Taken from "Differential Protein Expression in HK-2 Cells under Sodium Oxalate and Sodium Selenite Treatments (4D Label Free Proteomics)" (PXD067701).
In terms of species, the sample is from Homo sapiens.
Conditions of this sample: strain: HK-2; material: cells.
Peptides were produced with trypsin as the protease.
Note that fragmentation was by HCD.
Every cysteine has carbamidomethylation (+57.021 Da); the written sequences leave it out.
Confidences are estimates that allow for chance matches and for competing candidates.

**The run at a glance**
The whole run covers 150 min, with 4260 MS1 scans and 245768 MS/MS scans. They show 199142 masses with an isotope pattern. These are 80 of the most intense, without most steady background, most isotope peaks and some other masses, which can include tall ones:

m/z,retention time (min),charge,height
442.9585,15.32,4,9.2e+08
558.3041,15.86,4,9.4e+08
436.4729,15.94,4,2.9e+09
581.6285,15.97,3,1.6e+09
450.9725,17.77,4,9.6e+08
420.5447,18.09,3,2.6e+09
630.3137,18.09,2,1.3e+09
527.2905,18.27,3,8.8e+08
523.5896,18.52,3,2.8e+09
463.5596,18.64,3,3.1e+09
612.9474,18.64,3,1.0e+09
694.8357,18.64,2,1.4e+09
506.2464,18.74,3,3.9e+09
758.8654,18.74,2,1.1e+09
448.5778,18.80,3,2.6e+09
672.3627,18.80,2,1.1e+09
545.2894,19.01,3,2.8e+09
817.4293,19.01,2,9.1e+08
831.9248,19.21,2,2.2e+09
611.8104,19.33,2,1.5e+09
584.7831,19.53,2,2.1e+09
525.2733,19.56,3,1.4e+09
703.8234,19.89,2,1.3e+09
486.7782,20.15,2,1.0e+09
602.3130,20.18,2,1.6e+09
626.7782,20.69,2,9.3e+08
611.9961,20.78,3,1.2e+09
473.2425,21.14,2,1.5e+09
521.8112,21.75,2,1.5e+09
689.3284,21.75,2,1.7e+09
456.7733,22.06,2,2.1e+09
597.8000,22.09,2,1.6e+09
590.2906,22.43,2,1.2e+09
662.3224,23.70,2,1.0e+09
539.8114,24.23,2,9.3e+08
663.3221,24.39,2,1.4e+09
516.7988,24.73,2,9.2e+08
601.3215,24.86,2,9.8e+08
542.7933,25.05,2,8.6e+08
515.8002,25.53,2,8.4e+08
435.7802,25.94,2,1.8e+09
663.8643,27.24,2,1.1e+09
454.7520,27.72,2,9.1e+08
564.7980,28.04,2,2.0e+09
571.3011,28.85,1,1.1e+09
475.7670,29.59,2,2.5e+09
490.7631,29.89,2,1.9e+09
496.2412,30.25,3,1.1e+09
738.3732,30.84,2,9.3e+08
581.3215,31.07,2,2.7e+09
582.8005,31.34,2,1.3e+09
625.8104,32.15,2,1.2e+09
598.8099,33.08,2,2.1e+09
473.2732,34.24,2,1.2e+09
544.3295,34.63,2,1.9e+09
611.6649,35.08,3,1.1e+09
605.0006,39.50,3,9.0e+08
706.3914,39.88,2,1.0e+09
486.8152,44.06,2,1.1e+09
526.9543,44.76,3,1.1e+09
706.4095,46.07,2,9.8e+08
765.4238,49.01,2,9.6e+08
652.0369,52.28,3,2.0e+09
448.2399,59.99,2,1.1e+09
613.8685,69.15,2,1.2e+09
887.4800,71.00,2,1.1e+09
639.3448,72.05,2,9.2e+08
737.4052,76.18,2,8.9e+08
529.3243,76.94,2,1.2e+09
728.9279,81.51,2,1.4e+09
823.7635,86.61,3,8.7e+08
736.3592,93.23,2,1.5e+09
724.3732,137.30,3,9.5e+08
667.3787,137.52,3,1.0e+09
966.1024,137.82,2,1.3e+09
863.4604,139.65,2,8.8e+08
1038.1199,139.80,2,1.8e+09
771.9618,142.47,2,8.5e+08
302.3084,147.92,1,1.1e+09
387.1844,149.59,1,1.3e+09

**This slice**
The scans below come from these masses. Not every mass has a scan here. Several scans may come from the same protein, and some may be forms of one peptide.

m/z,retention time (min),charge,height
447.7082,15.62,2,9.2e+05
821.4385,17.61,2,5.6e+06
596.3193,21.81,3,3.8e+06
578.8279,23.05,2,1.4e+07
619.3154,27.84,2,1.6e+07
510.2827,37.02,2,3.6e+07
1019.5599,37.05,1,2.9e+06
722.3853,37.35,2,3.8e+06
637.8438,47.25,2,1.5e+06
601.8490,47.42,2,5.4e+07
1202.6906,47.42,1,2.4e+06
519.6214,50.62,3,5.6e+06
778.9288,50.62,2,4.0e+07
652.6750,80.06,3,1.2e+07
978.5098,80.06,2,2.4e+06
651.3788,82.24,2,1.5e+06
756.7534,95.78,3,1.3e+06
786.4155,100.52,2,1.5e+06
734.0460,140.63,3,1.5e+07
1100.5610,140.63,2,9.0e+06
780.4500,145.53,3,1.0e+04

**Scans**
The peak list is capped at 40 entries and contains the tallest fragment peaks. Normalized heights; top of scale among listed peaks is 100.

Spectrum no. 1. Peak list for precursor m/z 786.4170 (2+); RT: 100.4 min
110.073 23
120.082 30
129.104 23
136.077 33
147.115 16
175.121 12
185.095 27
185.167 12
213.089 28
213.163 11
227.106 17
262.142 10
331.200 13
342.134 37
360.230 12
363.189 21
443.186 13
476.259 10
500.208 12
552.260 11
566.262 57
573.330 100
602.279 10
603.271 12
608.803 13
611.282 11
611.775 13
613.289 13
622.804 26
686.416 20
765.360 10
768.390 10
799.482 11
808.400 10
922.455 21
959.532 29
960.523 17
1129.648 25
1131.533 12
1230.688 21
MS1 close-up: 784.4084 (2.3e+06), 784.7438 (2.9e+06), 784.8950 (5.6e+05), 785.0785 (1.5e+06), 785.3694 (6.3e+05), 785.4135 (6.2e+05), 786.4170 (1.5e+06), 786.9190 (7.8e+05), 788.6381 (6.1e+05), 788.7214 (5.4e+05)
Putative peptide: DPETGLCLLPLTDK
Assignment confidence: 0.99
Alternatives: none in contention
Peak labels:
110.073 23 unassigned
120.082 30 unassigned
129.104 23 y1-H2O
136.077 33 unassigned
147.115 16 y1
175.121 12 unassigned
185.095 27 a2
185.167 12 unassigned
213.089 28 b2
213.163 11 unassigned
227.106 17 int. PE
262.142 10 y2
331.200 13 unassigned
342.134 37 b3
360.230 12 unassigned
363.189 21 y3
443.186 13 b4
476.259 10 unassigned
500.208 12 b5
552.260 11 unassigned
566.262 57 unassigned
573.330 100 y5
602.279 10 unassigned
603.271 12 unassigned
608.803 13 unassigned
611.282 11 unassigned
611.775 13 unassigned
613.289 13 b6
622.804 26 unassigned
686.416 20 y6
765.360 10 unassigned
768.390 10 unassigned
799.482 11 unassigned
808.400 10 unassigned
922.455 21 unassigned
959.532 29 y8
960.523 17 unassigned
1129.648 25 y10
1131.533 12 unassigned
1230.688 21 y11

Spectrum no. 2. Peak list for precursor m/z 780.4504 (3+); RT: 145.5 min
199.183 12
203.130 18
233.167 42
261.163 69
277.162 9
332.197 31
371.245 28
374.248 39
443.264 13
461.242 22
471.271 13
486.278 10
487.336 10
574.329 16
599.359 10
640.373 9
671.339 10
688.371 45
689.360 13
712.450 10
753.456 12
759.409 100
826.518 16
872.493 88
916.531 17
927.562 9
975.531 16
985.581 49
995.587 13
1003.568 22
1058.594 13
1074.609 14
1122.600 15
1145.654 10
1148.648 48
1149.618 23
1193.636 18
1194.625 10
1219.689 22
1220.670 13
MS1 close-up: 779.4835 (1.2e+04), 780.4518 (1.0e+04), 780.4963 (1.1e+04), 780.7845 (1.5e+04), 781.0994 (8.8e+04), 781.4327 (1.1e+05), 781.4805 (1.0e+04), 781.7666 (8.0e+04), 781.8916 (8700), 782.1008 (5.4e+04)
Putative peptide: SPGTALILLEAQAASGFLLDPVR
Assignment confidence: 0.90
Alternatives: none in contention
Peak labels:
199.183 12 unassigned
203.130 18 unassigned
233.167 42 unassigned
261.163 69 unassigned
277.162 9 unassigned
332.197 31 unassigned
371.245 28 y3
374.248 39 unassigned
443.264 13 unassigned
461.242 22 unassigned
471.271 13 unassigned
486.278 10 y4
487.336 10 unassigned
574.329 16 unassigned
599.359 10 y5
640.373 9 b7
671.339 10 unassigned
688.371 45 unassigned
689.360 13 unassigned
712.450 10 y6
753.456 12 b8
759.409 100 unassigned
826.518 16 unassigned
872.493 88 unassigned
916.531 17 y8
927.562 9 unassigned
975.531 16 unassigned
985.581 49 unassigned
995.587 13 b10
1003.568 22 y9
1058.594 13 unassigned
1074.609 14 y10
1122.600 15 unassigned
1145.654 10 y11
1148.648 48 unassigned
1149.618 23 unassigned
1193.636 18 unassigned
1194.625 10 unassigned
1219.689 22 unassigned
1220.670 13 unassigned

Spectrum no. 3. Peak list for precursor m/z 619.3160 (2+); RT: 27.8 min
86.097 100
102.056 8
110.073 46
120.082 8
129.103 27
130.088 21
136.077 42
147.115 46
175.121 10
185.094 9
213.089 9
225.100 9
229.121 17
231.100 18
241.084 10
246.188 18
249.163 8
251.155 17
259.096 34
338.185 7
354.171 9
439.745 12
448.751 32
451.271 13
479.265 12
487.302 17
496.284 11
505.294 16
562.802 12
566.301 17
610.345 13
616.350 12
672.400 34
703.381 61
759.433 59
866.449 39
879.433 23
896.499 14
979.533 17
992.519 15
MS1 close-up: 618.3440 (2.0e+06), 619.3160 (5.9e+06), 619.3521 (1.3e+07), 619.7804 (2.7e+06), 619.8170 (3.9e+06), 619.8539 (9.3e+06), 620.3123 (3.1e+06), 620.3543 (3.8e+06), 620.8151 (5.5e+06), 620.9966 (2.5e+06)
Putative peptide: EELYSELQAR
Assignment confidence: 0.99
Alternatives: none in contention
Peak labels:
86.097 100 immonium L/I
102.056 8 a1
110.073 46 unassigned
120.082 8 unassigned
129.103 27 unassigned
130.088 21 unassigned
136.077 42 immonium Y
147.115 46 unassigned
175.121 10 y1
185.094 9 unassigned
213.089 9 unassigned
225.100 9 unassigned
229.121 17 unassigned
231.100 18 a2
241.084 10 b2-H2O
246.188 18 unassigned
249.163 8 unassigned
251.155 17 unassigned
259.096 34 b2
338.185 7 unassigned
354.171 9 b3-H2O
439.745 12 unassigned
448.751 32 unassigned
451.271 13 unassigned
479.265 12 unassigned
487.302 17 y4
496.284 11 unassigned
505.294 16 unassigned
562.802 12 unassigned
566.301 17 unassigned
610.345 13 unassigned
616.350 12 y5
672.400 34 unassigned
703.381 61 y6
759.433 59 unassigned
866.449 39 y7
879.433 23 unassigned
896.499 14 unassigned
979.533 17 y8
992.519 15 unassigned

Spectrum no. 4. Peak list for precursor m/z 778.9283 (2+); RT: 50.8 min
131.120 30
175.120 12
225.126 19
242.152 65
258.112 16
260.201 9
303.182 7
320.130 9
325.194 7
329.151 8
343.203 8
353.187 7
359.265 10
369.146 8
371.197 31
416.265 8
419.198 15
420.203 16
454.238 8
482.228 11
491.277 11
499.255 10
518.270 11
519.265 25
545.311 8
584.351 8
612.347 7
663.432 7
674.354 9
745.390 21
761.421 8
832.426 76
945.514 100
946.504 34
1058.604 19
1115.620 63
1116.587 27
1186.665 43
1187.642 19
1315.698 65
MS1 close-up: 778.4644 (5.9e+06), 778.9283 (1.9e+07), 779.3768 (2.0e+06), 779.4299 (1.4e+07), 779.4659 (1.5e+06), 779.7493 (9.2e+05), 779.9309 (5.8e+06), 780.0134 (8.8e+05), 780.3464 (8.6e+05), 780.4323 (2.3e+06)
Putative peptide: LQEAGILSAEELQR
Assignment confidence: 0.99
Alternatives: none in contention
Peak labels:
131.120 30 unassigned
175.120 12 y1
225.126 19 b2-NH3
242.152 65 b2
258.112 16 int. QE
260.201 9 unassigned
303.182 7 y2
320.130 9 unassigned
325.194 7 unassigned
329.151 8 int. QEA
343.203 8 a3
353.187 7 b3-H2O
359.265 10 unassigned
369.146 8 unassigned
371.197 31 b3
416.265 8 y3
419.198 15 unassigned
420.203 16 unassigned
454.238 8 unassigned
482.228 11 b5-NH3
491.277 11 unassigned
499.255 10 b5
518.270 11 unassigned
519.265 25 unassigned
545.311 8 y4
584.351 8 a6
612.347 7 b6
663.432 7 unassigned
674.354 9 y5
745.390 21 y6
761.421 8 unassigned
832.426 76 y7
945.514 100 y8
946.504 34 unassigned
1058.604 19 y9
1115.620 63 y10
1116.587 27 unassigned
1186.665 43 y11
1187.642 19 unassigned
1315.698 65 y12

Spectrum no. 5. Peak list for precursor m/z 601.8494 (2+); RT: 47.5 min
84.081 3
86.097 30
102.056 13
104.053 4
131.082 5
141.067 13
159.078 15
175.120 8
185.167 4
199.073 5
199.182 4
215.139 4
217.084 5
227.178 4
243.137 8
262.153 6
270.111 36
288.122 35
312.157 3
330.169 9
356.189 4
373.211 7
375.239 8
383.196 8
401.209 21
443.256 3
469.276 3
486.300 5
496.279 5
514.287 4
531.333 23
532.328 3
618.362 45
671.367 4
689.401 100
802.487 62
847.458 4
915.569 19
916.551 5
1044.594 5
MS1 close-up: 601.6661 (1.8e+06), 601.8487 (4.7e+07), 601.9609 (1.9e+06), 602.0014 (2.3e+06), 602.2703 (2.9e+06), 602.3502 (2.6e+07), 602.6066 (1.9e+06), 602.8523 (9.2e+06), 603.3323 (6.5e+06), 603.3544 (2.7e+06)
Putative peptide: ASELLASGVLSR
Assignment confidence: 0.99
Alternatives: none in contention
Peak labels:
84.081 3 unassigned
86.097 30 immonium L/I
102.056 13 immonium E
104.053 4 unassigned
131.082 5 a2
141.067 13 b2-H2O
159.078 15 b2
175.120 8 y1
185.167 4 unassigned
199.073 5 int. SE-H2O
199.182 4 int. LL-CO
215.139 4 int. EL-CO
217.084 5 int. SE
227.178 4 int. LL
243.137 8 int. EL
262.153 6 y2
270.111 36 b3-H2O
288.122 35 b3
312.157 3 int. SEL-H2O
330.169 9 int. SEL
356.189 4 unassigned
373.211 7 a4
375.239 8 y3
383.196 8 b4-H2O
401.209 21 b4
443.256 3 int. SELL
469.276 3 unassigned
486.300 5 a5
496.279 5 b5-H2O
514.287 4 b5
531.333 23 y5
532.328 3 unassigned
618.362 45 y6
671.367 4 unassigned
689.401 100 y7
802.487 62 y8
847.458 4 unassigned
915.569 19 y9
916.551 5 unassigned
1044.594 5 unassigned

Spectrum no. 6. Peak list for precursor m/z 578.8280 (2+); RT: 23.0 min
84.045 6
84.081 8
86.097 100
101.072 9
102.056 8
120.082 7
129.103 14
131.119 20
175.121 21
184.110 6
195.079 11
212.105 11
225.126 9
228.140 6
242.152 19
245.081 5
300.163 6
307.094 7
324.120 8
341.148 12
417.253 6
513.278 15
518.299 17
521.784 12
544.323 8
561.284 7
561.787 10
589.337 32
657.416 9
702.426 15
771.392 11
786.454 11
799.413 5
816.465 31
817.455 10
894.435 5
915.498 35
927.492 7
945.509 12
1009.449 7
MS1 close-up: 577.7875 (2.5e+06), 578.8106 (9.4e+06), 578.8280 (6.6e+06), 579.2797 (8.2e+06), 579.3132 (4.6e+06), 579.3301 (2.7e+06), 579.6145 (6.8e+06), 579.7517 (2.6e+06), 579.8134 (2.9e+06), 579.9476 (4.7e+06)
Putative peptide: IQEELQQLR
Assignment confidence: 0.99
Alternatives: none in contention
Peak labels:
84.045 6 immonium E-H2O
84.081 8 unassigned
86.097 100 immonium L/I
101.072 9 immonium Q
102.056 8 immonium E
120.082 7 unassigned
129.103 14 unassigned
131.119 20 unassigned
175.121 21 y1
184.110 6 unassigned
195.079 11 unassigned
212.105 11 unassigned
225.126 9 b2-NH3
228.140 6 unassigned
242.152 19 b2
245.081 5 unassigned
300.163 6 unassigned
307.094 7 unassigned
324.120 8 unassigned
341.148 12 unassigned
417.253 6 unassigned
513.278 15 y8-H2O 2+
518.299 17 unassigned
521.784 12 unassigned
544.323 8 y4
561.284 7 unassigned
561.787 10 unassigned
589.337 32 unassigned
657.416 9 y5
702.426 15 unassigned
771.392 11 unassigned
786.454 11 y6
799.413 5 unassigned
816.465 31 unassigned
817.455 10 unassigned
894.435 5 unassigned
915.498 35 y7
927.492 7 unassigned
945.509 12 unassigned
1009.449 7 unassigned

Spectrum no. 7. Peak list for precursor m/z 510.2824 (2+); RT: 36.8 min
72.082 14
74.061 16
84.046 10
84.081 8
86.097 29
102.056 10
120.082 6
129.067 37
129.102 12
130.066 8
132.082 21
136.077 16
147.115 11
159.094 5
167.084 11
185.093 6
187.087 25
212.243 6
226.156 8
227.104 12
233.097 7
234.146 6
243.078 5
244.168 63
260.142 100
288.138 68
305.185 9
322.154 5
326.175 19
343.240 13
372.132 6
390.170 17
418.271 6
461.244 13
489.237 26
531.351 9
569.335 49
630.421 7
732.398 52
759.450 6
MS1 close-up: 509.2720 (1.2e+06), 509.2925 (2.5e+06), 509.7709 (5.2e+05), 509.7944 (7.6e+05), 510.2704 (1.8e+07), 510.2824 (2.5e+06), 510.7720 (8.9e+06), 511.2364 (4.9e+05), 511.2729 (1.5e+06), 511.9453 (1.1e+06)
Putative peptide: EMEVLLASK
Assignment confidence: 0.95
Alternatives: none in contention
Peak labels:
72.082 14 immonium V
74.061 16 unassigned
84.046 10 immonium E-H2O
84.081 8 immonium K-NH3
86.097 29 immonium L/I
102.056 10 a1
120.082 6 unassigned
129.067 37 unassigned
129.102 12 y1-H2O
130.066 8 unassigned
132.082 21 unassigned
136.077 16 unassigned
147.115 11 y1
159.094 5 unassigned
167.084 11 unassigned
185.093 6 unassigned
187.087 25 unassigned
212.243 6 unassigned
226.156 8 unassigned
227.104 12 unassigned
233.097 7 a2
234.146 6 y2
243.078 5 b2-H2O
244.168 63 unassigned
260.142 100 unassigned
288.138 68 unassigned
305.185 9 y3
322.154 5 unassigned
326.175 19 unassigned
343.240 13 unassigned
372.132 6 unassigned
390.170 17 unassigned
418.271 6 y4
461.244 13 unassigned
489.237 26 unassigned
531.351 9 y5
569.335 49 unassigned
630.421 7 y6
732.398 52 unassigned
759.450 6 y7

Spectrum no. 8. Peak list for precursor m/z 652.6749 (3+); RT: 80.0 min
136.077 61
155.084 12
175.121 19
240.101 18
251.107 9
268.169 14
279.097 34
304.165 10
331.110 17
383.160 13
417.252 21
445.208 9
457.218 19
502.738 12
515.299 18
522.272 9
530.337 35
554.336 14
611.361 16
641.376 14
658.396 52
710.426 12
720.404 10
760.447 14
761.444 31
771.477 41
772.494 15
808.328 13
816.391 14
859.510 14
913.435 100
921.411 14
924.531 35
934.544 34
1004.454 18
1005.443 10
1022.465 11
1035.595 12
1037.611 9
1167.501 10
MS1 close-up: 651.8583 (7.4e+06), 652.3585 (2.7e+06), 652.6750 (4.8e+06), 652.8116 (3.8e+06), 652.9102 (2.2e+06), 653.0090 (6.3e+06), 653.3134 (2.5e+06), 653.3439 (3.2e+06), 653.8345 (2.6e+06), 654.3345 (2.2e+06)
Putative peptide: DPNTHENLTYLQLLER
Assignment confidence: 0.99
Alternatives: none in contention
Peak labels:
136.077 61 immonium Y
155.084 12 unassigned
175.121 19 y1
240.101 18 unassigned
251.107 9 unassigned
268.169 14 unassigned
279.097 34 unassigned
304.165 10 y2
331.110 17 unassigned
383.160 13 unassigned
417.252 21 y3
445.208 9 unassigned
457.218 19 unassigned
502.738 12 b9-H2O 2+
515.299 18 unassigned
522.272 9 unassigned
530.337 35 y4
554.336 14 unassigned
611.361 16 unassigned
641.376 14 y5-NH3
658.396 52 y5
710.426 12 unassigned
720.404 10 unassigned
760.447 14 unassigned
761.444 31 unassigned
771.477 41 y6
772.494 15 unassigned
808.328 13 b7
816.391 14 unassigned
859.510 14 unassigned
913.435 100 unassigned
921.411 14 b8
924.531 35 unassigned
934.544 34 y7
1004.454 18 b9-H2O
1005.443 10 b9-NH3
1022.465 11 b9
1035.595 12 y8
1037.611 9 unassigned
1167.501 10 unassigned

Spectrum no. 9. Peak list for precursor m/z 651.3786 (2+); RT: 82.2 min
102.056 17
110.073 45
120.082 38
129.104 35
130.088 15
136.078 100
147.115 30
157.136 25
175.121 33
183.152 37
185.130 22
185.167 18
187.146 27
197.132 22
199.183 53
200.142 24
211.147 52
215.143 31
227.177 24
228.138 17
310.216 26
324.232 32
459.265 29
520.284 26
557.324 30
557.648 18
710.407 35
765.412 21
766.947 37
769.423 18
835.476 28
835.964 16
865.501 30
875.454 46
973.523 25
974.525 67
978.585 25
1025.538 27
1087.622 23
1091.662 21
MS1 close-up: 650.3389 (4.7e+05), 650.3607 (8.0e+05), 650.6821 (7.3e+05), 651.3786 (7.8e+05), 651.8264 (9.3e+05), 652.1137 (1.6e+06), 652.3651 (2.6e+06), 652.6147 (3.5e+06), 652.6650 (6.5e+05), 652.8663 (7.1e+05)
Putative peptide: ITIVEEVETLR
Assignment confidence: 0.70
Alternatives: none in contention
Peak labels:
102.056 17 immonium E
110.073 45 unassigned
120.082 38 unassigned
129.104 35 unassigned
130.088 15 unassigned
136.078 100 unassigned
147.115 30 unassigned
157.136 25 unassigned
175.121 33 y1
183.152 37 unassigned
185.130 22 unassigned
185.167 18 unassigned
187.146 27 a2
197.132 22 b2-H2O
199.183 53 unassigned
200.142 24 unassigned
211.147 52 unassigned
215.143 31 b2
227.177 24 unassigned
228.138 17 unassigned
310.216 26 b3-H2O
324.232 32 unassigned
459.265 29 unassigned
520.284 26 unassigned
557.324 30 unassigned
557.648 18 unassigned
710.407 35 unassigned
765.412 21 unassigned
766.947 37 unassigned
769.423 18 unassigned
835.476 28 unassigned
835.964 16 unassigned
865.501 30 unassigned
875.454 46 y7
973.523 25 unassigned
974.525 67 y8
978.585 25 unassigned
1025.538 27 unassigned
1087.622 23 unassigned
1091.662 21 unassigned

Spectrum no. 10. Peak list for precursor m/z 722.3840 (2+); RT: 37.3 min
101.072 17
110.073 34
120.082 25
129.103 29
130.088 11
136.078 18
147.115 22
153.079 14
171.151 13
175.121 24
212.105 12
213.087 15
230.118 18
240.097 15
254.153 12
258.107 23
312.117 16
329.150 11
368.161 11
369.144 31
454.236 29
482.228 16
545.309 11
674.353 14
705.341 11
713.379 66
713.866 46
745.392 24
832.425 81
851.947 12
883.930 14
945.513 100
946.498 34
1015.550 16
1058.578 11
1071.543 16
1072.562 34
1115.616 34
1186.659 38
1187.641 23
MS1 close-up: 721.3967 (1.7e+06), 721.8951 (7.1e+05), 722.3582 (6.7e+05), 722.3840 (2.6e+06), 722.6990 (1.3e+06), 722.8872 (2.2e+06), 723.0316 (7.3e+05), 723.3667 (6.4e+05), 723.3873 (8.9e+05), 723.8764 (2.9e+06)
Compared with scan 4, this peptide measures about 113.09 Da lighter. Recurring here: scan 4's y1, y4, y5, y6, y7, y8, y10 and y11. Moved by the same mass: that scan's b3 to 258.107 (b2 here).
Putative peptide: QEAGILSAEELQR
Assignment confidence: 0.99
Alternatives: none in contention
Peak labels:
101.072 17 a1
110.073 34 unassigned
120.082 25 unassigned
129.103 29 unassigned
130.088 11 unassigned
136.078 18 unassigned
147.115 22 unassigned
153.079 14 unassigned
171.151 13 unassigned
175.121 24 y1
212.105 12 unassigned
213.087 15 unassigned
230.118 18 a2
240.097 15 b2-H2O
254.153 12 unassigned
258.107 23 b2
312.117 16 b3-NH3
329.150 11 b3
368.161 11 b4-H2O
369.144 31 b4-NH3
454.236 29 unassigned
482.228 16 b5-NH3
545.309 11 y4
674.353 14 y5
705.341 11 unassigned
713.379 66 precursor-H2O 2+
713.866 46 precursor-NH3 2+
745.392 24 y6
832.425 81 y7
851.947 12 unassigned
883.930 14 unassigned
945.513 100 y8
946.498 34 unassigned
1015.550 16 unassigned
1058.578 11 y9
1071.543 16 unassigned
1072.562 34 unassigned
1115.616 34 y10
1186.659 38 y11
1187.641 23 unassigned

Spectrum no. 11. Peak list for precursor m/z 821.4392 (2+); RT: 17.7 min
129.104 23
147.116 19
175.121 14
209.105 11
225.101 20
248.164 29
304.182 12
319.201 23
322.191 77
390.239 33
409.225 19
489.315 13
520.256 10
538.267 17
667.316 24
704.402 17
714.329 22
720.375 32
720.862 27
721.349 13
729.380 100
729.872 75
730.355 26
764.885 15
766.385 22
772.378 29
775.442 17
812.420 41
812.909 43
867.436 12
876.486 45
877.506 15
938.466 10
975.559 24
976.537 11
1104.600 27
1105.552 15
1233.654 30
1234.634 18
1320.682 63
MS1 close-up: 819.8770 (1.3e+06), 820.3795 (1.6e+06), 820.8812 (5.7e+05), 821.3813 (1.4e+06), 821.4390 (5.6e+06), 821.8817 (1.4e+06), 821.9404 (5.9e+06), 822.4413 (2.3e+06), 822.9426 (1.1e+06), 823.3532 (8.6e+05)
Putative peptide: LAHSEEVTASQVAATK
Assignment confidence: 0.99
Alternatives: none in contention
Peak labels:
129.104 23 y1-H2O
147.116 19 y1
175.121 14 unassigned
209.105 11 int. AH
225.101 20 int. HS
248.164 29 y2
304.182 12 b3-H2O
319.201 23 y3
322.191 77 b3
390.239 33 y4
409.225 19 b4
489.315 13 y5
520.256 10 b5-H2O
538.267 17 b5
667.316 24 b6
704.402 17 y7
714.329 22 unassigned
720.375 32 y14-H2O 2+
720.862 27 y14-NH3 2+
721.349 13 unassigned
729.380 100 y14 2+
729.872 75 unassigned
730.355 26 unassigned
764.885 15 y15 2+
766.385 22 b7
772.378 29 unassigned
775.442 17 y8
812.420 41 precursor-H2O 2+
812.909 43 precursor-NH3 2+
867.436 12 b8
876.486 45 y9
877.506 15 unassigned
938.466 10 b9
975.559 24 y10
976.537 11 unassigned
1104.600 27 y11
1105.552 15 unassigned
1233.654 30 y12
1234.634 18 b12-H2O
1320.682 63 y13

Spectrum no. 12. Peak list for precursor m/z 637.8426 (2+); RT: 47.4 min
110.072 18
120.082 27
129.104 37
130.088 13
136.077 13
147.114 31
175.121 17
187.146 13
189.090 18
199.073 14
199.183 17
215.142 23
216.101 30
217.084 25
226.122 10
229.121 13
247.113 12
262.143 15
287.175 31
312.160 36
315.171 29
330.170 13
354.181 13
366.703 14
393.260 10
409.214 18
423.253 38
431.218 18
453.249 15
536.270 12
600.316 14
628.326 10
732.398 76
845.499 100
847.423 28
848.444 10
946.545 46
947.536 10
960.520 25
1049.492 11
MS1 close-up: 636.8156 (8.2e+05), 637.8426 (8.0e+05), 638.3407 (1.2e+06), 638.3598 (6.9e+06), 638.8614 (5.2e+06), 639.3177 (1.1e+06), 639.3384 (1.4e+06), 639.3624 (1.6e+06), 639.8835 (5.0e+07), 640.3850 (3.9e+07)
Putative peptide: TGGVIDPVHSHR
Assignment confidence: 0.99
Alternatives: none in contention
Peak labels:
110.072 18 immonium H
120.082 27 unassigned
129.104 37 unassigned
130.088 13 unassigned
136.077 13 unassigned
147.114 31 unassigned
175.121 17 y1
187.146 13 unassigned
189.090 18 unassigned
199.073 14 unassigned
199.183 17 unassigned
215.142 23 unassigned
216.101 30 b3
217.084 25 unassigned
226.122 10 unassigned
229.121 13 unassigned
247.113 12 unassigned
262.143 15 unassigned
287.175 31 a4
312.160 36 int. DPV
315.171 29 b4
330.170 13 unassigned
354.181 13 unassigned
366.703 14 y6 2+
393.260 10 unassigned
409.214 18 unassigned
423.253 38 unassigned
431.218 18 unassigned
453.249 15 unassigned
536.270 12 y4
600.316 14 unassigned
628.326 10 unassigned
732.398 76 y6
845.499 100 unassigned
847.423 28 y7
848.444 10 unassigned
946.545 46 unassigned
947.536 10 unassigned
960.520 25 y8
1049.492 11 unassigned

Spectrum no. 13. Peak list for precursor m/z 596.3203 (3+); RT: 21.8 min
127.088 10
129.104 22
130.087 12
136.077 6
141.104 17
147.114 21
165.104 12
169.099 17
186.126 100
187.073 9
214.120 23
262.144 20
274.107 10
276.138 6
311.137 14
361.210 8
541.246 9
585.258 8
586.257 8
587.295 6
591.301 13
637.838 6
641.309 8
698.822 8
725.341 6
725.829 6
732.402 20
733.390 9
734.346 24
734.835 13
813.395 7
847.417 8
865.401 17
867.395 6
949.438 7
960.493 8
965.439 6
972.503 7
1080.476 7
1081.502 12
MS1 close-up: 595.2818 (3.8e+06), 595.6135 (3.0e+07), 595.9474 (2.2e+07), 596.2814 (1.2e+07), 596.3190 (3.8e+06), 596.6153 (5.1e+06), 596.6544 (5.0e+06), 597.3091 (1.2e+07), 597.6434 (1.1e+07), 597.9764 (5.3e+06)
Putative peptide: EAQIATGGVIDPVHSHR
Assignment confidence: 0.80
Alternatives: none in contention
Peak labels:
127.088 10 unassigned
129.104 22 unassigned
130.087 12 unassigned
136.077 6 unassigned
141.104 17 unassigned
147.114 21 unassigned
165.104 12 unassigned
169.099 17 unassigned
186.126 100 unassigned
187.073 9 unassigned
214.120 23 unassigned
262.144 20 unassigned
274.107 10 unassigned
276.138 6 unassigned
311.137 14 b3-H2O
361.210 8 unassigned
541.246 9 unassigned
585.258 8 unassigned
586.257 8 unassigned
587.295 6 unassigned
591.301 13 unassigned
637.838 6 y12 2+
641.309 8 unassigned
698.822 8 unassigned
725.341 6 unassigned
725.829 6 unassigned
732.402 20 y6
733.390 9 unassigned
734.346 24 unassigned
734.835 13 unassigned
813.395 7 unassigned
847.417 8 y7
865.401 17 unassigned
867.395 6 unassigned
949.438 7 unassigned
960.493 8 y8
965.439 6 unassigned
972.503 7 unassigned
1080.476 7 unassigned
1081.502 12 unassigned

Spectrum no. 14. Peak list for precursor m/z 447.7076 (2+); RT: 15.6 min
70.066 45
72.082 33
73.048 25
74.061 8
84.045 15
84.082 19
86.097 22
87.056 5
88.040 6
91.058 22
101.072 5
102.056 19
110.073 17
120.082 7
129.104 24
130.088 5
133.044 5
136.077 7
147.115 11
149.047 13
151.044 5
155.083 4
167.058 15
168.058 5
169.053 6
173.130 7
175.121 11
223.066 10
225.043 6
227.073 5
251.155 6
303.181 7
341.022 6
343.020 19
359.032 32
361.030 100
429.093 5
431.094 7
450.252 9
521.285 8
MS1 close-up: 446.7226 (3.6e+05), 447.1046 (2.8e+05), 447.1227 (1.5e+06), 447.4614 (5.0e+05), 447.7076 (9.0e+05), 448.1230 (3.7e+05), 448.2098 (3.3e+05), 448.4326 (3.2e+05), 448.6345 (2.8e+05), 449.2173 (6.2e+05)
Putative peptide: EDEAFQR
Assignment confidence: 0.60
Alternatives: none in contention
Peak labels:
70.066 45 unassigned
72.082 33 unassigned
73.048 25 unassigned
74.061 8 unassigned
84.045 15 immonium E-H2O
84.082 19 unassigned
86.097 22 unassigned
87.056 5 unassigned
88.040 6 immonium D
91.058 22 unassigned
101.072 5 immonium Q
102.056 19 a1
110.073 17 unassigned
120.082 7 immonium F
129.104 24 unassigned
130.088 5 unassigned
133.044 5 unassigned
136.077 7 unassigned
147.115 11 unassigned
149.047 13 unassigned
151.044 5 unassigned
155.083 4 unassigned
167.058 15 unassigned
168.058 5 unassigned
169.053 6 unassigned
173.130 7 unassigned
175.121 11 y1
223.066 10 unassigned
225.043 6 unassigned
227.073 5 unassigned
251.155 6 unassigned
303.181 7 y2
341.022 6 unassigned
343.020 19 unassigned
359.032 32 unassigned
361.030 100 unassigned
429.093 5 unassigned
431.094 7 unassigned
450.252 9 y3
521.285 8 y4

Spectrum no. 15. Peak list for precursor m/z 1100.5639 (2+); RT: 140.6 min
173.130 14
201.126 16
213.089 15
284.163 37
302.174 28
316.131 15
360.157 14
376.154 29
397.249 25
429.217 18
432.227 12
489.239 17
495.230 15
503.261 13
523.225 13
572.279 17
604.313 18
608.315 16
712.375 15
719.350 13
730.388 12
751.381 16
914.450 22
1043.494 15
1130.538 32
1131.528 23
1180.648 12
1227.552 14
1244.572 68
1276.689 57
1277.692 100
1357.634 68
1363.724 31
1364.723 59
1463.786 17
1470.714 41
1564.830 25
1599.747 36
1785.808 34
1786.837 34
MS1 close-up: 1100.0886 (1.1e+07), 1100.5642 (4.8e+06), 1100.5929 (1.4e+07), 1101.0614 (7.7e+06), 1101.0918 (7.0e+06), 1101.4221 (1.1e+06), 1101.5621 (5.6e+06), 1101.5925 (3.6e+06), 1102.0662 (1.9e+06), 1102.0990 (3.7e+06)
Putative peptide: TVTIWEIINSEYFTAEQR
Assignment confidence: 0.99
Alternatives: none in contention
Peak labels:
173.130 14 a2
201.126 16 b2
213.089 15 unassigned
284.163 37 b3-H2O
302.174 28 b3
316.131 15 int. WE
360.157 14 unassigned
376.154 29 unassigned
397.249 25 b4-H2O
429.217 18 int. IWE
432.227 12 y3
489.239 17 unassigned
495.230 15 unassigned
503.261 13 y4
523.225 13 unassigned
572.279 17 unassigned
604.313 18 y5
608.315 16 unassigned
712.375 15 b6-H2O
719.350 13 unassigned
730.388 12 b6
751.381 16 y6
914.450 22 y7
1043.494 15 y8
1130.538 32 y9
1131.528 23 unassigned
1180.648 12 unassigned
1227.552 14 y10-NH3
1244.572 68 y10
1276.689 57 unassigned
1277.692 100 unassigned
1357.634 68 y11
1363.724 31 unassigned
1364.723 59 unassigned
1463.786 17 unassigned
1470.714 41 y12
1564.830 25 unassigned
1599.747 36 unassigned
1785.808 34 unassigned
1786.837 34 unassigned

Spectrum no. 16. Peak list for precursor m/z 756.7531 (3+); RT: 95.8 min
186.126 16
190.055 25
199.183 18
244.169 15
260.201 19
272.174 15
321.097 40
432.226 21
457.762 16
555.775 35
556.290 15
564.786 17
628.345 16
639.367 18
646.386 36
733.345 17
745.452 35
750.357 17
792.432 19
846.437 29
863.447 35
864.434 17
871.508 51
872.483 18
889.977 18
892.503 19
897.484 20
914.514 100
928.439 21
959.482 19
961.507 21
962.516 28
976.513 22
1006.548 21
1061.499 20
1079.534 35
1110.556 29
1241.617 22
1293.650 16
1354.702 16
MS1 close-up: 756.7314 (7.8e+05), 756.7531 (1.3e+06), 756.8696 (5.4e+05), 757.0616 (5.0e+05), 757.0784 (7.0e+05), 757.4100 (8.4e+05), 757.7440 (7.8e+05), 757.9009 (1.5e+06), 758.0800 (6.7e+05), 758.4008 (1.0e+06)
Putative peptide: unassigned

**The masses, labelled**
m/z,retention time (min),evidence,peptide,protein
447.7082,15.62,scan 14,EDEAFQR (uncertain),"PLEC, if the peptide is right"
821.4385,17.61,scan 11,LAHSEEVTASQVAATK,PLEC
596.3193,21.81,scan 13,EAQIATGGVIDPVHSHR (uncertain),"PLEC (or a close relative), if the peptide is right"
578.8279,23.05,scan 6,IQEELQQLR,PLEC
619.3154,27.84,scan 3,EELYSELQAR,PLEC
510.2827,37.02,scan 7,EMEVLLASK,PLEC
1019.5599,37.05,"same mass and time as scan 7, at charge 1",EMEVLLASK,PLEC
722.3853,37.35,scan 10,QEAGILSAEELQR,PLEC
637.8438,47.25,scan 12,TGGVIDPVHSHR,PLEC (or a close relative)
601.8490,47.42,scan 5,ASELLASGVLSR,PLEC
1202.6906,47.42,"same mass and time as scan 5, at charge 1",ASELLASGVLSR,PLEC
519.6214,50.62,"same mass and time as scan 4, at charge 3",LQEAGILSAEELQR,PLEC
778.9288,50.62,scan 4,LQEAGILSAEELQR,PLEC
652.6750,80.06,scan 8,DPNTHENLTYLQLLER,PLEC (or a close relative)
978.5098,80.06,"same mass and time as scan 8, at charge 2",DPNTHENLTYLQLLER,PLEC (or a close relative)
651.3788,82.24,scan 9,ITIVEEVETLR (uncertain),"PLEC, if the peptide is right"
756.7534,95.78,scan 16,unassigned,-
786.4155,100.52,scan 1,DPETGLCLLPLTDK,PLEC
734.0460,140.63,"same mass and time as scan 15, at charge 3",TVTIWEIINSEYFTAEQR,PLEC
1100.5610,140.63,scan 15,TVTIWEIINSEYFTAEQR,PLEC
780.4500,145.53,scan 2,SPGTALILLEAQAASGFLLDPVR,PLEC

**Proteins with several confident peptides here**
- Scans 1, 2, 3, 4, 5, 6, 7, 8, 10, 11, 12 and 15: 12 peptides of Plectin (PLEC, Q15149). These scans cover residues 1555-1563, 1900-1908, 2746-2761, 2795-2808, 2859-2881, 2949-2960, 2992-3007, 3011-3024, 3058-3075, 3359-3368 and 3451-3462 of its 4684 residues. 2 of the peptides could also come from a close relative. Scans 9, 13 and 14 may belong here too.